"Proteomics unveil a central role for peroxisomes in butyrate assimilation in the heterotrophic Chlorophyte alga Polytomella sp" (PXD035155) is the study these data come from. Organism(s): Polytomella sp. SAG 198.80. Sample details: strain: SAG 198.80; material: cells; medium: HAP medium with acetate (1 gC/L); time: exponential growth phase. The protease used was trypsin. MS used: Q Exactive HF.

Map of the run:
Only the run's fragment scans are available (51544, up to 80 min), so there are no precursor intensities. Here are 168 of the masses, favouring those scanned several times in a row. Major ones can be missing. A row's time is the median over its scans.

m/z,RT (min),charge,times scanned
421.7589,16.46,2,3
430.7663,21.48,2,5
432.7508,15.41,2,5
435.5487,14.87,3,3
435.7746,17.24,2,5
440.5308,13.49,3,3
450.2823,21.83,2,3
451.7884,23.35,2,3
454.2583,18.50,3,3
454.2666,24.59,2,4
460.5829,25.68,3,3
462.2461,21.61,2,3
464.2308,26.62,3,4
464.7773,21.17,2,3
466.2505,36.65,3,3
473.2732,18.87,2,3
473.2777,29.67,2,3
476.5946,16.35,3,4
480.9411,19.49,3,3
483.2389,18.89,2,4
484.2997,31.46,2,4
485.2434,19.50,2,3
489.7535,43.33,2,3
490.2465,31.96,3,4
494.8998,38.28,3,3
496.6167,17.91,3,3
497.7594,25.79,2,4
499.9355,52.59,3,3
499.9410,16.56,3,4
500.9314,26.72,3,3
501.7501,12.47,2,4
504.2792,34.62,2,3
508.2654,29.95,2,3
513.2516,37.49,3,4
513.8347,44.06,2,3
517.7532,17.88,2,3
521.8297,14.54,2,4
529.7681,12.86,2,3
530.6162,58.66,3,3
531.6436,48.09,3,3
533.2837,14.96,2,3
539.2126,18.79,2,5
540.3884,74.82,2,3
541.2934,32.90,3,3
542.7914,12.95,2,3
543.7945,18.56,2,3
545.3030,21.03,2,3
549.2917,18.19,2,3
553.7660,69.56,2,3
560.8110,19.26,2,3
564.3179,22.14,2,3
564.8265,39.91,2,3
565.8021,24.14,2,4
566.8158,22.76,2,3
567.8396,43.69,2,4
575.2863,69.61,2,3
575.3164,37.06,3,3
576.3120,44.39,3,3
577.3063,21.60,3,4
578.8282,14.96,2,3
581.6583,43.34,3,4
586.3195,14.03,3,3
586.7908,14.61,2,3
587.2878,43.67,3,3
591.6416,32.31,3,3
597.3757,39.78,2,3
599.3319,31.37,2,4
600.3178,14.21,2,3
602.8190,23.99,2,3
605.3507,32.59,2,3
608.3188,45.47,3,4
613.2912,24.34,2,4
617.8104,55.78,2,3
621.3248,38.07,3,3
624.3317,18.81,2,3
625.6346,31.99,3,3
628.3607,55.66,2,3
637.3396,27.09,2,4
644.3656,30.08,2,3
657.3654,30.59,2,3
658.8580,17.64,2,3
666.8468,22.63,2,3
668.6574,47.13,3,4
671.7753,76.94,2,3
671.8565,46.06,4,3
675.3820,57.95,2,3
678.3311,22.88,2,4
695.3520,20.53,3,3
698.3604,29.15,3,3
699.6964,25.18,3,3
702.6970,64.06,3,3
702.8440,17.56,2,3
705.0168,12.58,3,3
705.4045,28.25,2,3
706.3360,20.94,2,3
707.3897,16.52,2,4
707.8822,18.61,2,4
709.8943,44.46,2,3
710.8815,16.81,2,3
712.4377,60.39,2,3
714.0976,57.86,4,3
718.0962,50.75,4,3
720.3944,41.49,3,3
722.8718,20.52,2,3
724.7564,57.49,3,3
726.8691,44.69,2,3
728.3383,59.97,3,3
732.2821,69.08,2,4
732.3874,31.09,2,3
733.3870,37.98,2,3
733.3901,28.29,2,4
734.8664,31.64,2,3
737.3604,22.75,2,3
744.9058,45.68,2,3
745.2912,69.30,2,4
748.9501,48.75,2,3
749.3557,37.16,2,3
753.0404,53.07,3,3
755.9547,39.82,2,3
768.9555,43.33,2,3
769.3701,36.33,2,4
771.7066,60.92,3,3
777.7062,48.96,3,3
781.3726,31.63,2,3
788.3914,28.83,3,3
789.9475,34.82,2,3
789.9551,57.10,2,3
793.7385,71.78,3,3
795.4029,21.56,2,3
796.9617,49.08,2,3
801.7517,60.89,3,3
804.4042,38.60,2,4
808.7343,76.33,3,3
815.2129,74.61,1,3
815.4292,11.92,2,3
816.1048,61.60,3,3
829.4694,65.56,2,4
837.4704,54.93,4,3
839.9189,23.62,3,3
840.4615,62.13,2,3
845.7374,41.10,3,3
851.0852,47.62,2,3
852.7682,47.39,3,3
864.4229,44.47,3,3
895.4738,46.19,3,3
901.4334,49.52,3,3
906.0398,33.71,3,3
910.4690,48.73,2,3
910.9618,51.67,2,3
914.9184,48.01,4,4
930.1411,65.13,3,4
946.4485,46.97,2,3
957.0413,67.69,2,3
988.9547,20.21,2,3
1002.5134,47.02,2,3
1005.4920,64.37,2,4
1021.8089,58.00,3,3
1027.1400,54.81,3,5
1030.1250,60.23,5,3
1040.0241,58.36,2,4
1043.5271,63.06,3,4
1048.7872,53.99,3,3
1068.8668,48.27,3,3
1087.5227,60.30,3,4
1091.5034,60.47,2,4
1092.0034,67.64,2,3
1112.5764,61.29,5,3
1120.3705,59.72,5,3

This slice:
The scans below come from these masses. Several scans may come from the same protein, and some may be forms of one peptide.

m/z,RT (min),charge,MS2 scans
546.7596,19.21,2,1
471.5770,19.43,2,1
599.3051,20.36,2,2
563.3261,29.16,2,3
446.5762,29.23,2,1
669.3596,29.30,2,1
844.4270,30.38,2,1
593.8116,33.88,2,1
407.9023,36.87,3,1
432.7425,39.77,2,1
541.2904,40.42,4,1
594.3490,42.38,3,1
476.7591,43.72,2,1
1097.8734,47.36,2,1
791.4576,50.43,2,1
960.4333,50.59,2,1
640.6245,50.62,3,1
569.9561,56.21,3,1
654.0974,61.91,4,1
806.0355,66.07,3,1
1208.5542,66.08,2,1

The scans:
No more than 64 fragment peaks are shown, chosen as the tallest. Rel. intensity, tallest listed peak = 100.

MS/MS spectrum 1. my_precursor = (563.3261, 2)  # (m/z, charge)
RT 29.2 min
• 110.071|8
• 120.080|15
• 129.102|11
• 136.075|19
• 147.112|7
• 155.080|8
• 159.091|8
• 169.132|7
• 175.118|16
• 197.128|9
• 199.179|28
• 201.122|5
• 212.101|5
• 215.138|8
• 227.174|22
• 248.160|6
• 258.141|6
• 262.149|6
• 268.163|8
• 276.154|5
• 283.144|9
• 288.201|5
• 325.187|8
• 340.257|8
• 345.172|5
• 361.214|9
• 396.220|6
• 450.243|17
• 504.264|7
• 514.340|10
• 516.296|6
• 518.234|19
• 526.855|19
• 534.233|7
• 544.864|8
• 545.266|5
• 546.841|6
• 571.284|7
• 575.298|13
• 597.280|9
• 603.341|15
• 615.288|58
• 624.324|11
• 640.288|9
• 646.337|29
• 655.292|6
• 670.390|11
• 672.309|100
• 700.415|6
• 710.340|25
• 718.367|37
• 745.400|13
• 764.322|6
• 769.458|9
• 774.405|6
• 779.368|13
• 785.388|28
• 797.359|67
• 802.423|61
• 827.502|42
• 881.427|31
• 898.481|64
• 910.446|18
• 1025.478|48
Likeliest peptide: ILPGVAALDEK (prob. 0.99)
Assigned peaks: 802.423 y8 | 646.337 y6 | 199.179 a2 | 227.174 b2 | 450.243 y9++ | 745.400 y7 | 575.298 y5 | 129.102 y1-H2O | 147.112 y1 | 504.264 y4 | 258.141 y2-H2O | 276.154 y2
Looks chimeric with: LILIGPPGC(+57.02)GK, 2+, precursor 562.83. Ions: 340.257 b3 | 518.234 y5 | 615.288 y6 | 672.309 y7 | 785.388 y8 | 898.481 y9

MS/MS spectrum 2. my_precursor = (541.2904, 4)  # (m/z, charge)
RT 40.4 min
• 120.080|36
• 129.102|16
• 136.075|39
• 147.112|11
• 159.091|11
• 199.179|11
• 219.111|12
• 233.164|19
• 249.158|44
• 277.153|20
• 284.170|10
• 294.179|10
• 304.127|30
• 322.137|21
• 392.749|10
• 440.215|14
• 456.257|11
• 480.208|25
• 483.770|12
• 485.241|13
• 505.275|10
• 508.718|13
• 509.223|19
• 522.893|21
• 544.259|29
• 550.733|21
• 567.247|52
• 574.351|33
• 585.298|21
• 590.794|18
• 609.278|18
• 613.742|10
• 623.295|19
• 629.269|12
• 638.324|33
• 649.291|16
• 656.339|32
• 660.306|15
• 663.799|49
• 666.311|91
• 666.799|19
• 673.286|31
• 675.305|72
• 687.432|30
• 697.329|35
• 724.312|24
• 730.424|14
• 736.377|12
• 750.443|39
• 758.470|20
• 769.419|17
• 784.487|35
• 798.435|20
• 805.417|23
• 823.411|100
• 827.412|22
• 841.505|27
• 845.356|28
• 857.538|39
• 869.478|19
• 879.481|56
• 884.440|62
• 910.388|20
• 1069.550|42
Likeliest peptide: YLYLGQILEGKDALEATHK (prob. 0.99)
Assigned peaks: 884.440 y8 | 249.158 a2 | 1069.550 y10 | 136.075 imm(Y) | 656.339 y12++ | 805.417 y15++ | 585.298 y5 | 277.153 b2 | 590.794 y11-H2O++ | 769.419 y7 | 129.102 y1-H2O | 440.215 b3 | 456.257 y4 | 147.112 y1 | 284.170 y2

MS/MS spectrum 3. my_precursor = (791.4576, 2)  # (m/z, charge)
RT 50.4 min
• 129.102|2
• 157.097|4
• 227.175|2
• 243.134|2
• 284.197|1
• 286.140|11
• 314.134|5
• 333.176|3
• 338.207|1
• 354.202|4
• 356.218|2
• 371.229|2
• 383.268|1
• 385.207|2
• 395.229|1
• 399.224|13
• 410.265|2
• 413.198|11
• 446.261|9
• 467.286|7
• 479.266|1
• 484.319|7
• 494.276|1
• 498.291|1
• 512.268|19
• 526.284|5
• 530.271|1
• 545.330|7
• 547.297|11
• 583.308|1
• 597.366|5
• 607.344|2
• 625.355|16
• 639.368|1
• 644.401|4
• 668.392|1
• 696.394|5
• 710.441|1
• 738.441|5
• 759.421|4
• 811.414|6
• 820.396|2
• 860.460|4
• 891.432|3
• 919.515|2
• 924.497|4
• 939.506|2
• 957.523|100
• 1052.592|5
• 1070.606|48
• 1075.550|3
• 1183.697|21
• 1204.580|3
Likeliest peptide: GVELLLPTDVVIADK (prob. 0.99)
Assigned peaks: 957.523 y9 | 1070.606 y10 | 1183.697 y11 | 512.268 int. PTDVV | 625.355 int. PTDVVI | 399.224 b4 | 286.140 b3 | 446.261 y4 | 545.330 y5 | 1052.592 y10-H2O | 314.134 int. PTD | 644.401 y6 | 759.421 y7 | 157.097 b2 | 333.176 y3 | 371.229 a4 | 939.506 y9-H2O | 129.102 a2 | 243.134 int. EL | 356.218 int. ELL | 227.175 int. LL | 479.266 y9++ | 284.197 int. VIA | 338.207 int. ELL-H2O | 383.268 int. VVIA

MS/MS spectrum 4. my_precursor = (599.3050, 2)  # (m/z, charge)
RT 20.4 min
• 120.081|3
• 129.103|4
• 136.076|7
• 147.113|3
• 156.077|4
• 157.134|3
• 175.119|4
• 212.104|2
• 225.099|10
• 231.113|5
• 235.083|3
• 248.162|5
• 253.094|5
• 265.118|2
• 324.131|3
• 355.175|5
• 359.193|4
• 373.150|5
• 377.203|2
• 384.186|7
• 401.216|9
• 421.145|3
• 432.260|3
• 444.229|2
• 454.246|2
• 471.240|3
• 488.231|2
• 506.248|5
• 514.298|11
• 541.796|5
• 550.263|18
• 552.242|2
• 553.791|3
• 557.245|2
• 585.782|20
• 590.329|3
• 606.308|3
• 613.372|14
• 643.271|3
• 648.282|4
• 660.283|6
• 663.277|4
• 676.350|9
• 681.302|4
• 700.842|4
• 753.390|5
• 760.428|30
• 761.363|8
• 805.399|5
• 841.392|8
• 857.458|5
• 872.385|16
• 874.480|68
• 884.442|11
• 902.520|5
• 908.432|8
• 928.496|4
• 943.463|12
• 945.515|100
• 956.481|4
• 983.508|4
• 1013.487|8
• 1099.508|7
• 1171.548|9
Likeliest peptide: ALEMYKEWK (prob. 0.90)
Assigned peaks: 884.442 y6 | 1013.487 y7 | 136.076 imm(Y) | 753.390 y5 | 129.103 y1-H2O | 147.113 y1 | 157.134 a2 | 590.329 y4 | 444.229 y3-H2O | 377.203 y5++

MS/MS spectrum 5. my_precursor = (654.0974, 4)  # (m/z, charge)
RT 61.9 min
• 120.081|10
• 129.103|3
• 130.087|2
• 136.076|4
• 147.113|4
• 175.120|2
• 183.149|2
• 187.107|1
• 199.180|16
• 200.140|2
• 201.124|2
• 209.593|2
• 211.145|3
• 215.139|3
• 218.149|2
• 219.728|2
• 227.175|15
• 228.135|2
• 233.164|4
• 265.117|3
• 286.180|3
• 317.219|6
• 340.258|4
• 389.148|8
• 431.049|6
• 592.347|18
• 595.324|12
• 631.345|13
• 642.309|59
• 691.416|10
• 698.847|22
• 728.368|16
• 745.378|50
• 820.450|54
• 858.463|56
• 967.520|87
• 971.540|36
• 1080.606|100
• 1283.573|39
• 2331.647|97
Likeliest peptide: HKETVVSNLC(+57.02)DLFVLLNNAEGLK (prob. 0.90)
Assigned peaks: 642.309 b11++ | 858.463 y8 | 745.378 y7 | 971.540 y9 | 698.847 b12++ | 728.368 y7-NH3 | 631.345 y6 | 595.324 b5 | 120.081 imm(F) | 389.148 int. LC(+57.02)D | 317.219 y3 | 147.113 y1 | 129.103 y1-H2O | 130.087 y1-NH3

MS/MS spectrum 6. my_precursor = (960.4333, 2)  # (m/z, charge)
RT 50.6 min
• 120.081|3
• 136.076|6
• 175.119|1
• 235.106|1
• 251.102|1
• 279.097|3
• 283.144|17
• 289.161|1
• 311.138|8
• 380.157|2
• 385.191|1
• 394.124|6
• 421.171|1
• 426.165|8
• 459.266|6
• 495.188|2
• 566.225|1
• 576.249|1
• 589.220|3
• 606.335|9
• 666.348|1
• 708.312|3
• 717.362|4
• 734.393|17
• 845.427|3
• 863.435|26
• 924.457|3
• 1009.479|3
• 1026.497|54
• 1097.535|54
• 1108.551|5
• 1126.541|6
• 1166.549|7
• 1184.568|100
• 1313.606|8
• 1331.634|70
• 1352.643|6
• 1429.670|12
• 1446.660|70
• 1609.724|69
Likeliest peptide: YFYDFSAYEQFGLNR (prob. 0.99)
Assigned peaks: 1184.568 y10 | 1446.660 y12 | 1331.634 y11 | 1609.724 y13 | 1026.497 y8 | 1097.535 y9 | 863.435 y7 | 734.393 y6 | 283.144 a2 | 606.335 y5 | 311.138 b2 | 426.165 int. FYD | 1166.549 y10-H2O | 136.076 imm(Y) | 459.266 y4 | 717.362 y6-NH3 | 845.427 y7-H2O | 1009.479 y8-NH3 | 279.097 int. YD | 120.081 imm(F) | 175.119 y1 | 289.161 y2 | 251.102 int. YD-CO | 421.171 int. YEQ | 235.106 int. FS

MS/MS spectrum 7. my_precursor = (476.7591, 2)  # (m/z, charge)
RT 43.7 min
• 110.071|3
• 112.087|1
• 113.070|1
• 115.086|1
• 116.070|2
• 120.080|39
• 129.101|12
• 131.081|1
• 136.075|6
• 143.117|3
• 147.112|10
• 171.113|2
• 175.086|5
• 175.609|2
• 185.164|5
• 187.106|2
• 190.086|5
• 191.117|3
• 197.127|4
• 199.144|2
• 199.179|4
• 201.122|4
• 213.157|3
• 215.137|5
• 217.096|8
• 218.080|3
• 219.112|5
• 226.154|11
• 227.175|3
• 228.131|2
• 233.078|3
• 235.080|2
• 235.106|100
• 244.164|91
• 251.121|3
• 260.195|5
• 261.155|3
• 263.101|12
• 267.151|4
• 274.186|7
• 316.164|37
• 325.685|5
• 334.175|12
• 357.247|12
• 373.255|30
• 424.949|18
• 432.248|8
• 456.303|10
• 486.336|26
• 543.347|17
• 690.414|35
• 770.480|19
Likeliest peptide: DFFSVIPK (prob. 0.99)
Assigned peaks: 235.106 a2 | 244.164 y2 | 120.080 imm(F) | 316.164 int. FSV-H2O | 690.414 y6 | 543.347 y5 | 263.101 b2 | 334.175 int. FSV | 129.101 y1-H2O | 357.247 y3 | 226.154 y2-H2O | 147.112 y1 | 185.164 int. VI-CO | 213.157 int. VI | 187.106 int. SV

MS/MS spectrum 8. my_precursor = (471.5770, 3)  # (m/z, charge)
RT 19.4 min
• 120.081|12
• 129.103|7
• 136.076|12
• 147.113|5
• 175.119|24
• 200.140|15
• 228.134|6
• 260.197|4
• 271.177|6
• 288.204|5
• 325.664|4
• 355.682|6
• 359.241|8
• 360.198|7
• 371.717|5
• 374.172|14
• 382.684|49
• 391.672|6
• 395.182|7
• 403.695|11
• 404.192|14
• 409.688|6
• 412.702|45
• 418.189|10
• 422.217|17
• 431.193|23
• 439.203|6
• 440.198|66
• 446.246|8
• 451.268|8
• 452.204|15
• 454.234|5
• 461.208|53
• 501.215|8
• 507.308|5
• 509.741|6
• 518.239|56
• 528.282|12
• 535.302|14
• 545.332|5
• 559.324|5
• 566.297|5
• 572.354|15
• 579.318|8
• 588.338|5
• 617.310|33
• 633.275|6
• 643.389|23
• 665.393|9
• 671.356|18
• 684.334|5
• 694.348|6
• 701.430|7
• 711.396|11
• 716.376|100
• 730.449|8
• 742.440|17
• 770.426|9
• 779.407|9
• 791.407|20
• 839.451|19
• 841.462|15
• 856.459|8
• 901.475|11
Likeliest peptide: HAVNLSPDVGFEK (prob. 0.90)
Assigned peaks: 791.407 y7 | 422.217 b4 | 535.302 b5 | 120.081 imm(F) | 579.318 y5 | 360.198 b7++ | 129.103 y1-H2O | 694.348 y6 | 507.308 a5 | 147.113 y1

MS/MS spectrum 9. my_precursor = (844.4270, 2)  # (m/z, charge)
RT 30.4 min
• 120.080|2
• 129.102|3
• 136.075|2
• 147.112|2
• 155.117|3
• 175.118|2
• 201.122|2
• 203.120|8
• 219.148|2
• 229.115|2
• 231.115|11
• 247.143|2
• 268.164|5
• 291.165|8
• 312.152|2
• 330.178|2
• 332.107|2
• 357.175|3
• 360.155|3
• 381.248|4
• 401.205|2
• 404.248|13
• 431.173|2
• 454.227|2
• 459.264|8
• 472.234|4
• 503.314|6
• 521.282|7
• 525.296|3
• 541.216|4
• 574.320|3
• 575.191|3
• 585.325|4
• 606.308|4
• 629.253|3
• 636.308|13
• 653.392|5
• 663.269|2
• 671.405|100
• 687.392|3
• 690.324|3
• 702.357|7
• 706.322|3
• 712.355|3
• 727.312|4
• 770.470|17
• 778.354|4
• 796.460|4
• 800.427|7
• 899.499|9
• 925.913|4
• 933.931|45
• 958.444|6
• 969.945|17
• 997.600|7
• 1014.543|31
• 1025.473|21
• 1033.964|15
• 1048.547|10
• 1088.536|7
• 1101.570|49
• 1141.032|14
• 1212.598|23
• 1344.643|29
Likeliest peptide: VMLDQSDEVPAVIGSK (prob. 0.99)
Assigned peaks: 671.405 y7 | 1101.570 y11 | 1014.543 y10 | 1212.598 y12-NH3 | 770.470 y8 | 404.248 y4 | 231.115 b2 | 203.120 a2 | 291.165 y3 | 503.314 y5 | 268.164 int. VPA | 653.392 y7-H2O | 606.308 y12-H2O++ | 381.248 int. PAVI | 129.102 y1-H2O | 357.175 int. LDQ | 360.155 int. MLD | 431.173 int. SDEV | 201.122 int. LD-CO | 229.115 int. LD | 332.107 int. SDE | 147.112 y1

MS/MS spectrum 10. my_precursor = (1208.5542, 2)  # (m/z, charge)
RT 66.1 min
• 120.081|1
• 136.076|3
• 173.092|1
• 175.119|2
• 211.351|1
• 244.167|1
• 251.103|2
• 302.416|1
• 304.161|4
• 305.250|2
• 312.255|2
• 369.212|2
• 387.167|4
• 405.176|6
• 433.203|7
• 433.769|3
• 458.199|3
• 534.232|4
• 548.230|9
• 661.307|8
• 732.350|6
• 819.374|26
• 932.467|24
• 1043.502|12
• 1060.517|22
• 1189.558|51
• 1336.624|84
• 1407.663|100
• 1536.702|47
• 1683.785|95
Likeliest peptide: TAYSYFFEAFEQLSALDEER (prob. 0.99)
Assigned peaks: 1407.663 y12 | 1683.785 y14 | 1336.624 y11 | 1189.558 y10 | 1536.702 y13 | 819.374 y7 | 932.467 y8 | 1060.517 y9 | 1043.502 y9-NH3 | 548.230 y4 | 661.307 y5 | 433.203 y3 | 405.176 b4-H2O | 732.350 y6 | 304.161 y2 | 136.076 imm(Y) | 251.103 int. YS | 175.119 y1 | 173.092 b2 | 120.081 imm(F)

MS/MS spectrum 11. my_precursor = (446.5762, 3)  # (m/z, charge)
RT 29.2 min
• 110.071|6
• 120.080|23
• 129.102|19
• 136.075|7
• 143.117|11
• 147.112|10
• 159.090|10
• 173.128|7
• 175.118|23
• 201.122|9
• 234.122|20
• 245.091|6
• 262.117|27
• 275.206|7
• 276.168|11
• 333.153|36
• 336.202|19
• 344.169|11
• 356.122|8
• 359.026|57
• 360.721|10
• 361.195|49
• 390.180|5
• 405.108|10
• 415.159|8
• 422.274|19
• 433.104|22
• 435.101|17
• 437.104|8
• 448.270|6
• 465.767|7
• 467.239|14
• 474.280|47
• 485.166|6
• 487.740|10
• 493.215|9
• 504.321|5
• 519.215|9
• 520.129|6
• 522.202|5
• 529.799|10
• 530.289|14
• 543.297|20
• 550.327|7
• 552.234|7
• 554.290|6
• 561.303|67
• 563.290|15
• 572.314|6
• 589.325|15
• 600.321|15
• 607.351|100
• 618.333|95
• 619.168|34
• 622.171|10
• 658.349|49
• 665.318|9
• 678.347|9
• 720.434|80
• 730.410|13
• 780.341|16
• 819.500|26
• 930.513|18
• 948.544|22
Likeliest peptide: NFQEVLGQFKK (prob. 0.99)
Assigned peaks: 607.351 y5 | 720.434 y6 | 333.153 int. GQF | 262.117 b2 | 819.500 y7 | 120.080 imm(F) | 948.544 y8 | 234.122 a2 | 422.274 y3 | 129.102 y1-H2O | 530.289 y9-NH3++ | 147.112 y1 | 360.721 y6++ | 529.799 y9-H2O++ | 519.215 b4 | 550.327 y4 | 275.206 y2 | 465.767 y8-H2O++ | 245.091 b2-NH3

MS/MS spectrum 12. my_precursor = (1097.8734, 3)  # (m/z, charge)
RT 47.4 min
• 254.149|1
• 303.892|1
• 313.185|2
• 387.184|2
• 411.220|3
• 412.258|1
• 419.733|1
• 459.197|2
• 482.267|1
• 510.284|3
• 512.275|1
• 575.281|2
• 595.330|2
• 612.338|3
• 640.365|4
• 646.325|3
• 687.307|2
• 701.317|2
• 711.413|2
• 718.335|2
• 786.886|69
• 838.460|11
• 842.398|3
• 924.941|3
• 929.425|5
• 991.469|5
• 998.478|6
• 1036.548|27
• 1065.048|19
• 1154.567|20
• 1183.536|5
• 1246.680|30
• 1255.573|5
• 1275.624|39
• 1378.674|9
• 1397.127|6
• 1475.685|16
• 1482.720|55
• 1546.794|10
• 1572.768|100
Likeliest peptide: LLGTLDQGAGC(+57.02)LEIFEPPSHGVSNAYSTSLR isolated at M+2 (prob. 0.35); or LLGTLDQ(+0.98)GAGC(+57.02)LEIFEPPSHGVSNAYSTSLR isolated at M+1 (prob. 0.25)
The 1 Da shift has two readings: isotope or deamidation.
Assigned peaks for the leading candidate: 1572.768 y15 | 786.886 y15++ | 1154.567 y11 | 1475.685 y14 | 1378.674 y13 | 998.478 y9 | 646.325 y12++ | 924.941 y17++ | 842.398 y16-H2O++ | 595.330 b6-H2O | 387.184 int. GTLD

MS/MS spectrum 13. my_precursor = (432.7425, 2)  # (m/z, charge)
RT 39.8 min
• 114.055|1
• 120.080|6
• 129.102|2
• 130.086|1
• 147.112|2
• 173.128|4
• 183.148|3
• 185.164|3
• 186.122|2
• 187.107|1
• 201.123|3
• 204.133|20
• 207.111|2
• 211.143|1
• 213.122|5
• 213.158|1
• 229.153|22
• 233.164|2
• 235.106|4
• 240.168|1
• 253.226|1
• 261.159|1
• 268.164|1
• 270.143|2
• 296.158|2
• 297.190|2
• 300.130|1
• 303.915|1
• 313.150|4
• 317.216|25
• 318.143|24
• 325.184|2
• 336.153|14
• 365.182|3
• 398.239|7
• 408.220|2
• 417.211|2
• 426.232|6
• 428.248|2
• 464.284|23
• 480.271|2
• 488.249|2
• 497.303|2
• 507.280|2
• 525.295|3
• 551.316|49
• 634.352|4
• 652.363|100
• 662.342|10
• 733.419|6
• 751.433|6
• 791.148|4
Likeliest peptide: (+42.01)-AVTSFLGK (prob. 0.99)
Assigned peaks: 652.363 y6 | 551.316 y5 | 317.216 y3 | 318.143 int. TSF-H2O | 464.284 y4 | 204.133 y2 | 336.153 int. TSF | 120.080 imm(F) | 751.433 y7 | 733.419 y7-H2O | 213.122 b2 | 235.106 int. SF | 634.352 y6-H2O | 173.128 int. VT-CO | 201.123 int. VT | 186.122 y2-H2O | 129.102 y1-H2O | 207.111 int. SF-CO | 147.112 y1 | 233.164 int. FL-CO | 296.158 b3-H2O | 261.159 int. FL | 130.086 y1-NH3 | 114.055 b1 | 187.107 y2-NH3

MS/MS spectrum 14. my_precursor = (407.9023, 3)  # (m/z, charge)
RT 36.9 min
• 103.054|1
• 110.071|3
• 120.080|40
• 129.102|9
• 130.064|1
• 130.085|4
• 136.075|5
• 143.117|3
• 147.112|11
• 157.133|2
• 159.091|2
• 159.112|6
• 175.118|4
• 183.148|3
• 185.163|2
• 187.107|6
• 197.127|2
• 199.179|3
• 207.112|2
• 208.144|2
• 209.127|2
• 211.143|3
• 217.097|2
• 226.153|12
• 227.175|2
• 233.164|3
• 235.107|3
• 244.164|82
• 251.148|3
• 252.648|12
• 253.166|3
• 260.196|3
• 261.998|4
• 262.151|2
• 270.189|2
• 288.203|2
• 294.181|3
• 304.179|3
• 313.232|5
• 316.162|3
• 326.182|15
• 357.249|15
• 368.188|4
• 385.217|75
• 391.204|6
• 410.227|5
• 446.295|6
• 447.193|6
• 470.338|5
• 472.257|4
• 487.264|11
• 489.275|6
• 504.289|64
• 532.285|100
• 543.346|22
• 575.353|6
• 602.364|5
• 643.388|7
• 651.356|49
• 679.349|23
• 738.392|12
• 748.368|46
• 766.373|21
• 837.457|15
Against scan 7, this peptide measures about 269.18 Da heavier. The peaks in common include that scan's y1, y2, y3 and y5. Moved by the same mass: that scan's b2 to 532.285 (b4 here).
Likeliest peptide: LRDFFSVIPK (prob. 0.99)
Assigned peaks: 532.285 b4 | 244.164 y2 | 385.217 b3 | 504.289 a4 | 651.356 a5 | 748.368 b6-H2O | 120.080 imm(F) | 679.349 b5 | 543.346 y5 | 357.249 y3 | 226.153 y2-H2O | 147.112 y1 | 129.102 y1-H2O | 159.112 int. SV-CO | 187.107 int. SV | 130.085 y1-NH3 | 368.188 b3-NH3 | 183.148 int. IP-CO | 235.107 int. FS | 211.143 int. IP | 253.166 b2-NH3 | 270.189 b2 | 217.097 int. FS-H2O | 207.112 int. FS-CO

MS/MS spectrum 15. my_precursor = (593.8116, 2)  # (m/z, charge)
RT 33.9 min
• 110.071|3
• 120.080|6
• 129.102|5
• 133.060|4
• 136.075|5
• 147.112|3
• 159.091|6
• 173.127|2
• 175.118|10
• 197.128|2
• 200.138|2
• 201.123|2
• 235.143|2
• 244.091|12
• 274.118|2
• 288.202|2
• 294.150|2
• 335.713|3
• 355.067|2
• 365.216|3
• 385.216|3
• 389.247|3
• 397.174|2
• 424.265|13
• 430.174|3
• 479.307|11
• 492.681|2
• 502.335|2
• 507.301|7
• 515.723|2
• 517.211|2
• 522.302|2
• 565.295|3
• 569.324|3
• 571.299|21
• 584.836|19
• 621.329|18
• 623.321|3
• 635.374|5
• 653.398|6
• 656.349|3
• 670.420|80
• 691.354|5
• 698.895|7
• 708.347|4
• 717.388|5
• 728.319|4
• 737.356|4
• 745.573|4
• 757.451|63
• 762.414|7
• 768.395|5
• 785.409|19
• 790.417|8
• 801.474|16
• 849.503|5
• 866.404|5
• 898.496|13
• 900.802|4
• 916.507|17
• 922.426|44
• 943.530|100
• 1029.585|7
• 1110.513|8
Likeliest peptide: DQWSPALTLR (prob. 0.99)
Assigned peaks: 943.530 y8 | 670.420 y6 | 757.451 y7 | 244.091 b2 | 175.118 y1 | 653.398 y6-NH3 | 159.091 imm(W) | 430.174 b3 | 389.247 y3 | 335.713 y6++ | 274.118 int. WS | 502.335 y4 | 288.202 y2
Looks chimeric with: RLDLASELLR, 2+, precursor 593.35. Ions: 385.216 b3 | 785.409 b7 | 801.474 y7 | 898.496 b8 | 916.507 y8 | 1029.585 y9

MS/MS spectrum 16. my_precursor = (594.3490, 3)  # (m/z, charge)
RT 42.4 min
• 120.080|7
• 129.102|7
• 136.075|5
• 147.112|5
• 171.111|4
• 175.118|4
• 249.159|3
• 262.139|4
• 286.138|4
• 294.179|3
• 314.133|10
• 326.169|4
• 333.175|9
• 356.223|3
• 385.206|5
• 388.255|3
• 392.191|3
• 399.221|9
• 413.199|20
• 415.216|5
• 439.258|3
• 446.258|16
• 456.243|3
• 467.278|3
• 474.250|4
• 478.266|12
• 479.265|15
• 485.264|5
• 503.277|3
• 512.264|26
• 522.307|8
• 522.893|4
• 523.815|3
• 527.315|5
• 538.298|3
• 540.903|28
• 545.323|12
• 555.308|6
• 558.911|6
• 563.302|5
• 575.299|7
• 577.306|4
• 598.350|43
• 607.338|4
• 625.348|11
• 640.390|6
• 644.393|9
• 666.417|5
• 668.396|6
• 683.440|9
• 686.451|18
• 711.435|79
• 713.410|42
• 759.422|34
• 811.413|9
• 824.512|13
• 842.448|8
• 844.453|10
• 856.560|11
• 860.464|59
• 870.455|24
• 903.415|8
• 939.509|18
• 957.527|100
Relative to scan 3, this peptide measures about 199.12 Da heavier. Shared peaks include scan 3's y3, y4, y5, y6, y7, y9 and y9++. Shifted by that mass: scan 3's b2 to 356.223 (b4 here), b3 to 485.264 (b5 here), b4 to 598.350 (b6 here).
Likeliest peptide: AKGVELLLPTDVVIADK (prob. 0.99)
Assigned peaks: 957.527 y9 | 711.435 b7 | 860.464 y8 | 598.350 b6 | 713.410 y13++ | 759.422 y7 | 512.264 int. PTDVV | 413.199 int. PTDV | 939.509 y9-H2O | 446.258 y4 | 479.265 y9++ | 824.512 b8 | 545.323 y5 | 625.348 int. PTDVVI | 314.133 int. PTD | 683.440 a7 | 399.221 int. GVEL | 644.393 y6 | 333.175 y3 | 842.448 y8-H2O | 129.102 y1-H2O | 120.080 b3-H2O++ | 668.396 b13++ | 485.264 b5 | 415.216 int. TDVV | 527.315 y5-H2O | 147.112 y1 | 262.139 y2 | 286.138 int. GVE | 356.223 b4

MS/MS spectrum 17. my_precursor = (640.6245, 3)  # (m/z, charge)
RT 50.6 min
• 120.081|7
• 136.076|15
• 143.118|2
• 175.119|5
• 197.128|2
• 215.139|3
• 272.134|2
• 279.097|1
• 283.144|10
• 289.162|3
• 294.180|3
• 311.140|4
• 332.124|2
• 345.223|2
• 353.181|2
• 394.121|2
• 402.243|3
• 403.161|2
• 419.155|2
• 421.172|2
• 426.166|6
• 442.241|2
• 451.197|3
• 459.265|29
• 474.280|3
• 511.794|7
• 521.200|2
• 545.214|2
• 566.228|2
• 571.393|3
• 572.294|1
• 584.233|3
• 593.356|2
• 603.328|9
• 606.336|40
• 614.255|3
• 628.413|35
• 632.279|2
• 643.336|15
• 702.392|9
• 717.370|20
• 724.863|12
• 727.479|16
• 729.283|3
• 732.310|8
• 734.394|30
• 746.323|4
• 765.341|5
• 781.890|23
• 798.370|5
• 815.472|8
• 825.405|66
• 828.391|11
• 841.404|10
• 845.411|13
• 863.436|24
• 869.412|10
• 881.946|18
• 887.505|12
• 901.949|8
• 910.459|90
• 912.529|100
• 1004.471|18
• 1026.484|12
The same neutral mass as scan 6, at another charge and at about the same time. Shared peaks include that scan's b2, y1, y2, y4, y5, y6 and y7.
Likeliest peptide: YFYDFSAYEQFGLNR (prob. 0.99)
Assigned peaks: 606.336 y5 | 734.394 y6 | 459.265 y4 | 863.436 y7 | 717.370 y6-NH3 | 136.076 imm(Y) | 283.144 a2 | 120.081 imm(F) | 426.166 int. FYD | 175.119 y1 | 311.140 b2 | 289.162 y2 | 402.243 y3 | 403.161 int. YEQ-H2O | 421.172 int. YEQ | 442.241 y4-NH3 | 272.134 y2-NH3

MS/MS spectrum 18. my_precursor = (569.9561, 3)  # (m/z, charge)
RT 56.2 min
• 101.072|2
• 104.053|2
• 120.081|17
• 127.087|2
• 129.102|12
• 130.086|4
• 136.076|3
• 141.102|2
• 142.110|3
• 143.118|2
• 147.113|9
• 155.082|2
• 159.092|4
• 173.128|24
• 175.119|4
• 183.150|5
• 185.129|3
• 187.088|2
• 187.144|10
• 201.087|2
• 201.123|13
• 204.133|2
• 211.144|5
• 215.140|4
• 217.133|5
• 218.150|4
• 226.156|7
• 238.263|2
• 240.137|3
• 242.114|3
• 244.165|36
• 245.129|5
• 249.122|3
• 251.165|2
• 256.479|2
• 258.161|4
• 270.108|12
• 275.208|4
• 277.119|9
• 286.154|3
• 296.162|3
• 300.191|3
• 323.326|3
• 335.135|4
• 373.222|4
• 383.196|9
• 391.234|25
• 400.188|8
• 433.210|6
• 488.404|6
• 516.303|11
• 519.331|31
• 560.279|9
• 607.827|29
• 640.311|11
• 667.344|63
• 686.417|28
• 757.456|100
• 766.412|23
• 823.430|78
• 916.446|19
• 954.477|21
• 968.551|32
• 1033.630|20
Likeliest peptide: TVVWNGPMGVFEFPK (prob. 0.99)
Assigned peaks: 823.430 y7 | 667.344 y5 | 244.165 y2 | 391.234 y3 | 173.128 a2 | 766.412 y6 | 954.477 y8 | 120.081 imm(F) | 201.123 b2 | 129.102 y1-H2O | 640.311 b6-NH3 | 277.119 int. FE | 147.113 y1 | 226.156 y2-H2O | 433.210 int. GVFE | 245.129 int. FP | 217.133 int. FP-CO | 373.222 y3-H2O | 159.092 imm(W) | 258.161 int. VW-CO | 130.086 y1-NH3 | 286.154 int. VW | 300.191 b3 | 249.122 int. FE-CO | 127.087 int. GP-CO | 155.082 int. GP | 104.053 imm(M)

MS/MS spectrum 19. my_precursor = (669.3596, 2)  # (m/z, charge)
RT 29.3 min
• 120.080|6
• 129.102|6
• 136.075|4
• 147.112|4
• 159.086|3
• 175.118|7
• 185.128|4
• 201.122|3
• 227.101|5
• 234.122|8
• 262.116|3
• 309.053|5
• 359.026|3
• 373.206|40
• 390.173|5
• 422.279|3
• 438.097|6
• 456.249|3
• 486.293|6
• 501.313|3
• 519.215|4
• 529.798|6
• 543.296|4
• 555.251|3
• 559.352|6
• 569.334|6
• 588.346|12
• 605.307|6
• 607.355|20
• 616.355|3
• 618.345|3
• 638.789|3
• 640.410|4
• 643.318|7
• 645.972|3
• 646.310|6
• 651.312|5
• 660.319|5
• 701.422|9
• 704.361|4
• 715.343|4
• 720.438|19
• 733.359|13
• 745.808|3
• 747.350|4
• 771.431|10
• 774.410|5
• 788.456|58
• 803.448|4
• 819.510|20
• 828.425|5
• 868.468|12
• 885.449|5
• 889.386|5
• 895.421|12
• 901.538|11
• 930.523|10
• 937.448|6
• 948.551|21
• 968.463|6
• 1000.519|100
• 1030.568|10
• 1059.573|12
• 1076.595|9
Same neutral mass as scan 11, at another charge and at about the same time. Recurring here: that scan's b2, b4, y1, y3, y5, y6, y7 and y8.
Likeliest peptide: NFQEVLGQFKK (prob. 0.99)
Assigned peaks: 948.551 y8 | 607.355 y5 | 819.510 y7 | 720.438 y6 | 1059.573 y9-NH3 | 930.523 y8-H2O | 1076.595 y9 | 234.122 a2 | 129.102 y1-H2O | 120.080 imm(F) | 529.798 y9-H2O++ | 390.173 b3 | 147.112 y1 | 519.215 b4 | 422.279 y3 | 262.116 b2

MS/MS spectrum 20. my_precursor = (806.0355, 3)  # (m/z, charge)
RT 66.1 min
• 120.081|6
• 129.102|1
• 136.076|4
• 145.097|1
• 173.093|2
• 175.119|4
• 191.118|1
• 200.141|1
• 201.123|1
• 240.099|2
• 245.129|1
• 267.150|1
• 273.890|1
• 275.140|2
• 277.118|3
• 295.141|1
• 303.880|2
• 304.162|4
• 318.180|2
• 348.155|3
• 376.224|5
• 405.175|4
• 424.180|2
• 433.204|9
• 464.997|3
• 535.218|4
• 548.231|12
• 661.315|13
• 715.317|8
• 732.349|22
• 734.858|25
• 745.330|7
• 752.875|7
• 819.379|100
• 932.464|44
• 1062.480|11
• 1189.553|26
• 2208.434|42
The same neutral mass as scan 10, at another charge and at about the same time. The peaks in common include that scan's y2, y3, y4, y5, y6, y7, y8 and y10.
Likeliest peptide: TAYSYFFEAFEQLSALDEER (prob. 0.99)
Assigned peaks: 819.379 y7 | 932.464 y8 | 1189.553 y10 | 732.349 y6 | 661.315 y5 | 548.231 y4 | 433.204 y3 | 715.317 b6-H2O | 120.081 imm(F) | 136.076 imm(Y) | 304.162 y2 | 405.175 b4-H2O | 175.119 y1 | 277.118 int. FE | 348.155 int. FEA | 173.093 b2 | 145.097 a2 | 201.123 int. LS

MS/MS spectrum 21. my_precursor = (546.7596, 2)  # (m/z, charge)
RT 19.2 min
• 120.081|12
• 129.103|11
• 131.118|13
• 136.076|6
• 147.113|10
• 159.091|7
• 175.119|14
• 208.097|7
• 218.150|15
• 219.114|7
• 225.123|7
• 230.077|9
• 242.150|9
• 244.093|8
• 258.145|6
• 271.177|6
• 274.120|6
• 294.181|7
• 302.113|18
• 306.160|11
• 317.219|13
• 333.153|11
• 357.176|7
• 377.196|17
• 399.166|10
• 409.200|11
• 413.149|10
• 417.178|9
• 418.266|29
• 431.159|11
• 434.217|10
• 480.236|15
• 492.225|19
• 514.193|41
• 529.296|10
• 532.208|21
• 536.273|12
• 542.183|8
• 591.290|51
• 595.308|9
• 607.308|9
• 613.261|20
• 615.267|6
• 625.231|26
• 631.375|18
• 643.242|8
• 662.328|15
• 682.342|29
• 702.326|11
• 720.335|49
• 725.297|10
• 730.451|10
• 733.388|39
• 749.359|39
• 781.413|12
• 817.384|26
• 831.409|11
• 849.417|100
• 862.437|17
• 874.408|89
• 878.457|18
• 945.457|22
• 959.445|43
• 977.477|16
Likeliest peptide: FAGPEVDAMR (prob. 0.99)
Assigned peaks: 874.408 y8 | 591.290 y5 | 720.335 y6 | 817.384 y7 | 945.457 y9 | 492.225 y4 | 377.196 y3 | 175.119 y1 | 120.081 imm(F) | 306.160 y2 | 702.326 y6-H2O | 409.200 y7++ | 417.178 int. VDAM | 219.114 b2

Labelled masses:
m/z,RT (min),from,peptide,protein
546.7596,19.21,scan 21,FAGPEVDAMR,PCI domain-containing protein (A0A7S0V359)
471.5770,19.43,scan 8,HAVNLSPDVGFEK,TPR-like protein (A0A7S0VD79)
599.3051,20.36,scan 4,ALEMYKEWK,Mitochondrial ATP synthase subunit ASA9 (E6PBK9)
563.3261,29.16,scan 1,ILPGVAALDEK,Phosphoglycerate kinase (A6XGS1)
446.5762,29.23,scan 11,NFQEVLGQFKK,PCI domain-containing protein (A0A7S0V359)
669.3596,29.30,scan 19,NFQEVLGQFKK,PCI domain-containing protein (A0A7S0V359)
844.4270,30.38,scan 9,VMLDQSDEVPAVIGSK,PCI domain-containing protein (A0A7S0V359)
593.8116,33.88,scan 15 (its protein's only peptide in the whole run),DQWSPALTLR,E2 ubiquitin-conjugating enzyme (A0A7S0V1Z9) (rests on one peptide)
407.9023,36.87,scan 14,LRDFFSVIPK,PCI domain-containing protein (A0A7S0V359)
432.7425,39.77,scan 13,(+42.01)-AVTSFLGK,Mitochondrial ATP synthase subunit ASA9 (E6PBK9)
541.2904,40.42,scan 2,YLYLGQILEGKDALEATHK,TPR-like protein (A0A7S0VD79)
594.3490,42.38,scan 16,AKGVELLLPTDVVIADK,Phosphoglycerate kinase (A6XGS1)
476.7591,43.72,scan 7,DFFSVIPK,PCI domain-containing protein (A0A7S0V359)
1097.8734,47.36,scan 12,LLGTLDQGAGC(+57.02)LEIFEPPSHGVSNAYSTSLR isolated at M+2 (only a guess),"PCI domain-containing protein (A0A7S0V359), if the peptide is right"
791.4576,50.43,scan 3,GVELLLPTDVVIADK,Phosphoglycerate kinase (A6XGS1)
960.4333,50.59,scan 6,YFYDFSAYEQFGLNR,Mitochondrial ATP synthase subunit ASA9 (E6PBK9)
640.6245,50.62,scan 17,YFYDFSAYEQFGLNR,Mitochondrial ATP synthase subunit ASA9 (E6PBK9)
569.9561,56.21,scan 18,TVVWNGPMGVFEFPK,Phosphoglycerate kinase (A6XGS1)
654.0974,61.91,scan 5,HKETVVSNLC(+57.02)DLFVLLNNAEGLK,PCI domain-containing protein (A0A7S0V359)
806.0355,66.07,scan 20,TAYSYFFEAFEQLSALDEER,PCI domain-containing protein (A0A7S0V359)
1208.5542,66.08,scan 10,TAYSYFFEAFEQLSALDEER,PCI domain-containing protein (A0A7S0V359)

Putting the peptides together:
- Scans 1, 3, 16 and 18: 4 peptides of Phosphoglycerate kinase (A6XGS1, Polytomella parva). These scans cover residues 12-28, 69-83 and 143-153 of its 153 residues.
- Scans 2 and 8: 2 peptides of TPR-like protein (PPAR00522_LOCUS16789, A0A7S0VD79, Polytomella parva). These scans cover residues 86-117 of its 363 residues.
- Scans 4, 6, 13 and 17: 3 peptides of Mitochondrial ATP synthase subunit ASA9 (E6PBK9, Polytomella parva). These scans cover residues 2-9, 14-28 and 86-94 of its 97 residues.
- Scans 5, 7, 9, 10, 11, 14, 19, 20 and 21: 7 peptides of PCI domain-containing protein (PPAR00522_LOCUS14020, A0A7S0V359, Polytomella parva). These scans cover residues 42-64, 70-79, 223-242, 255-270, 275-284 and 297-307 of its 421 residues. Scan 12 may belong here too.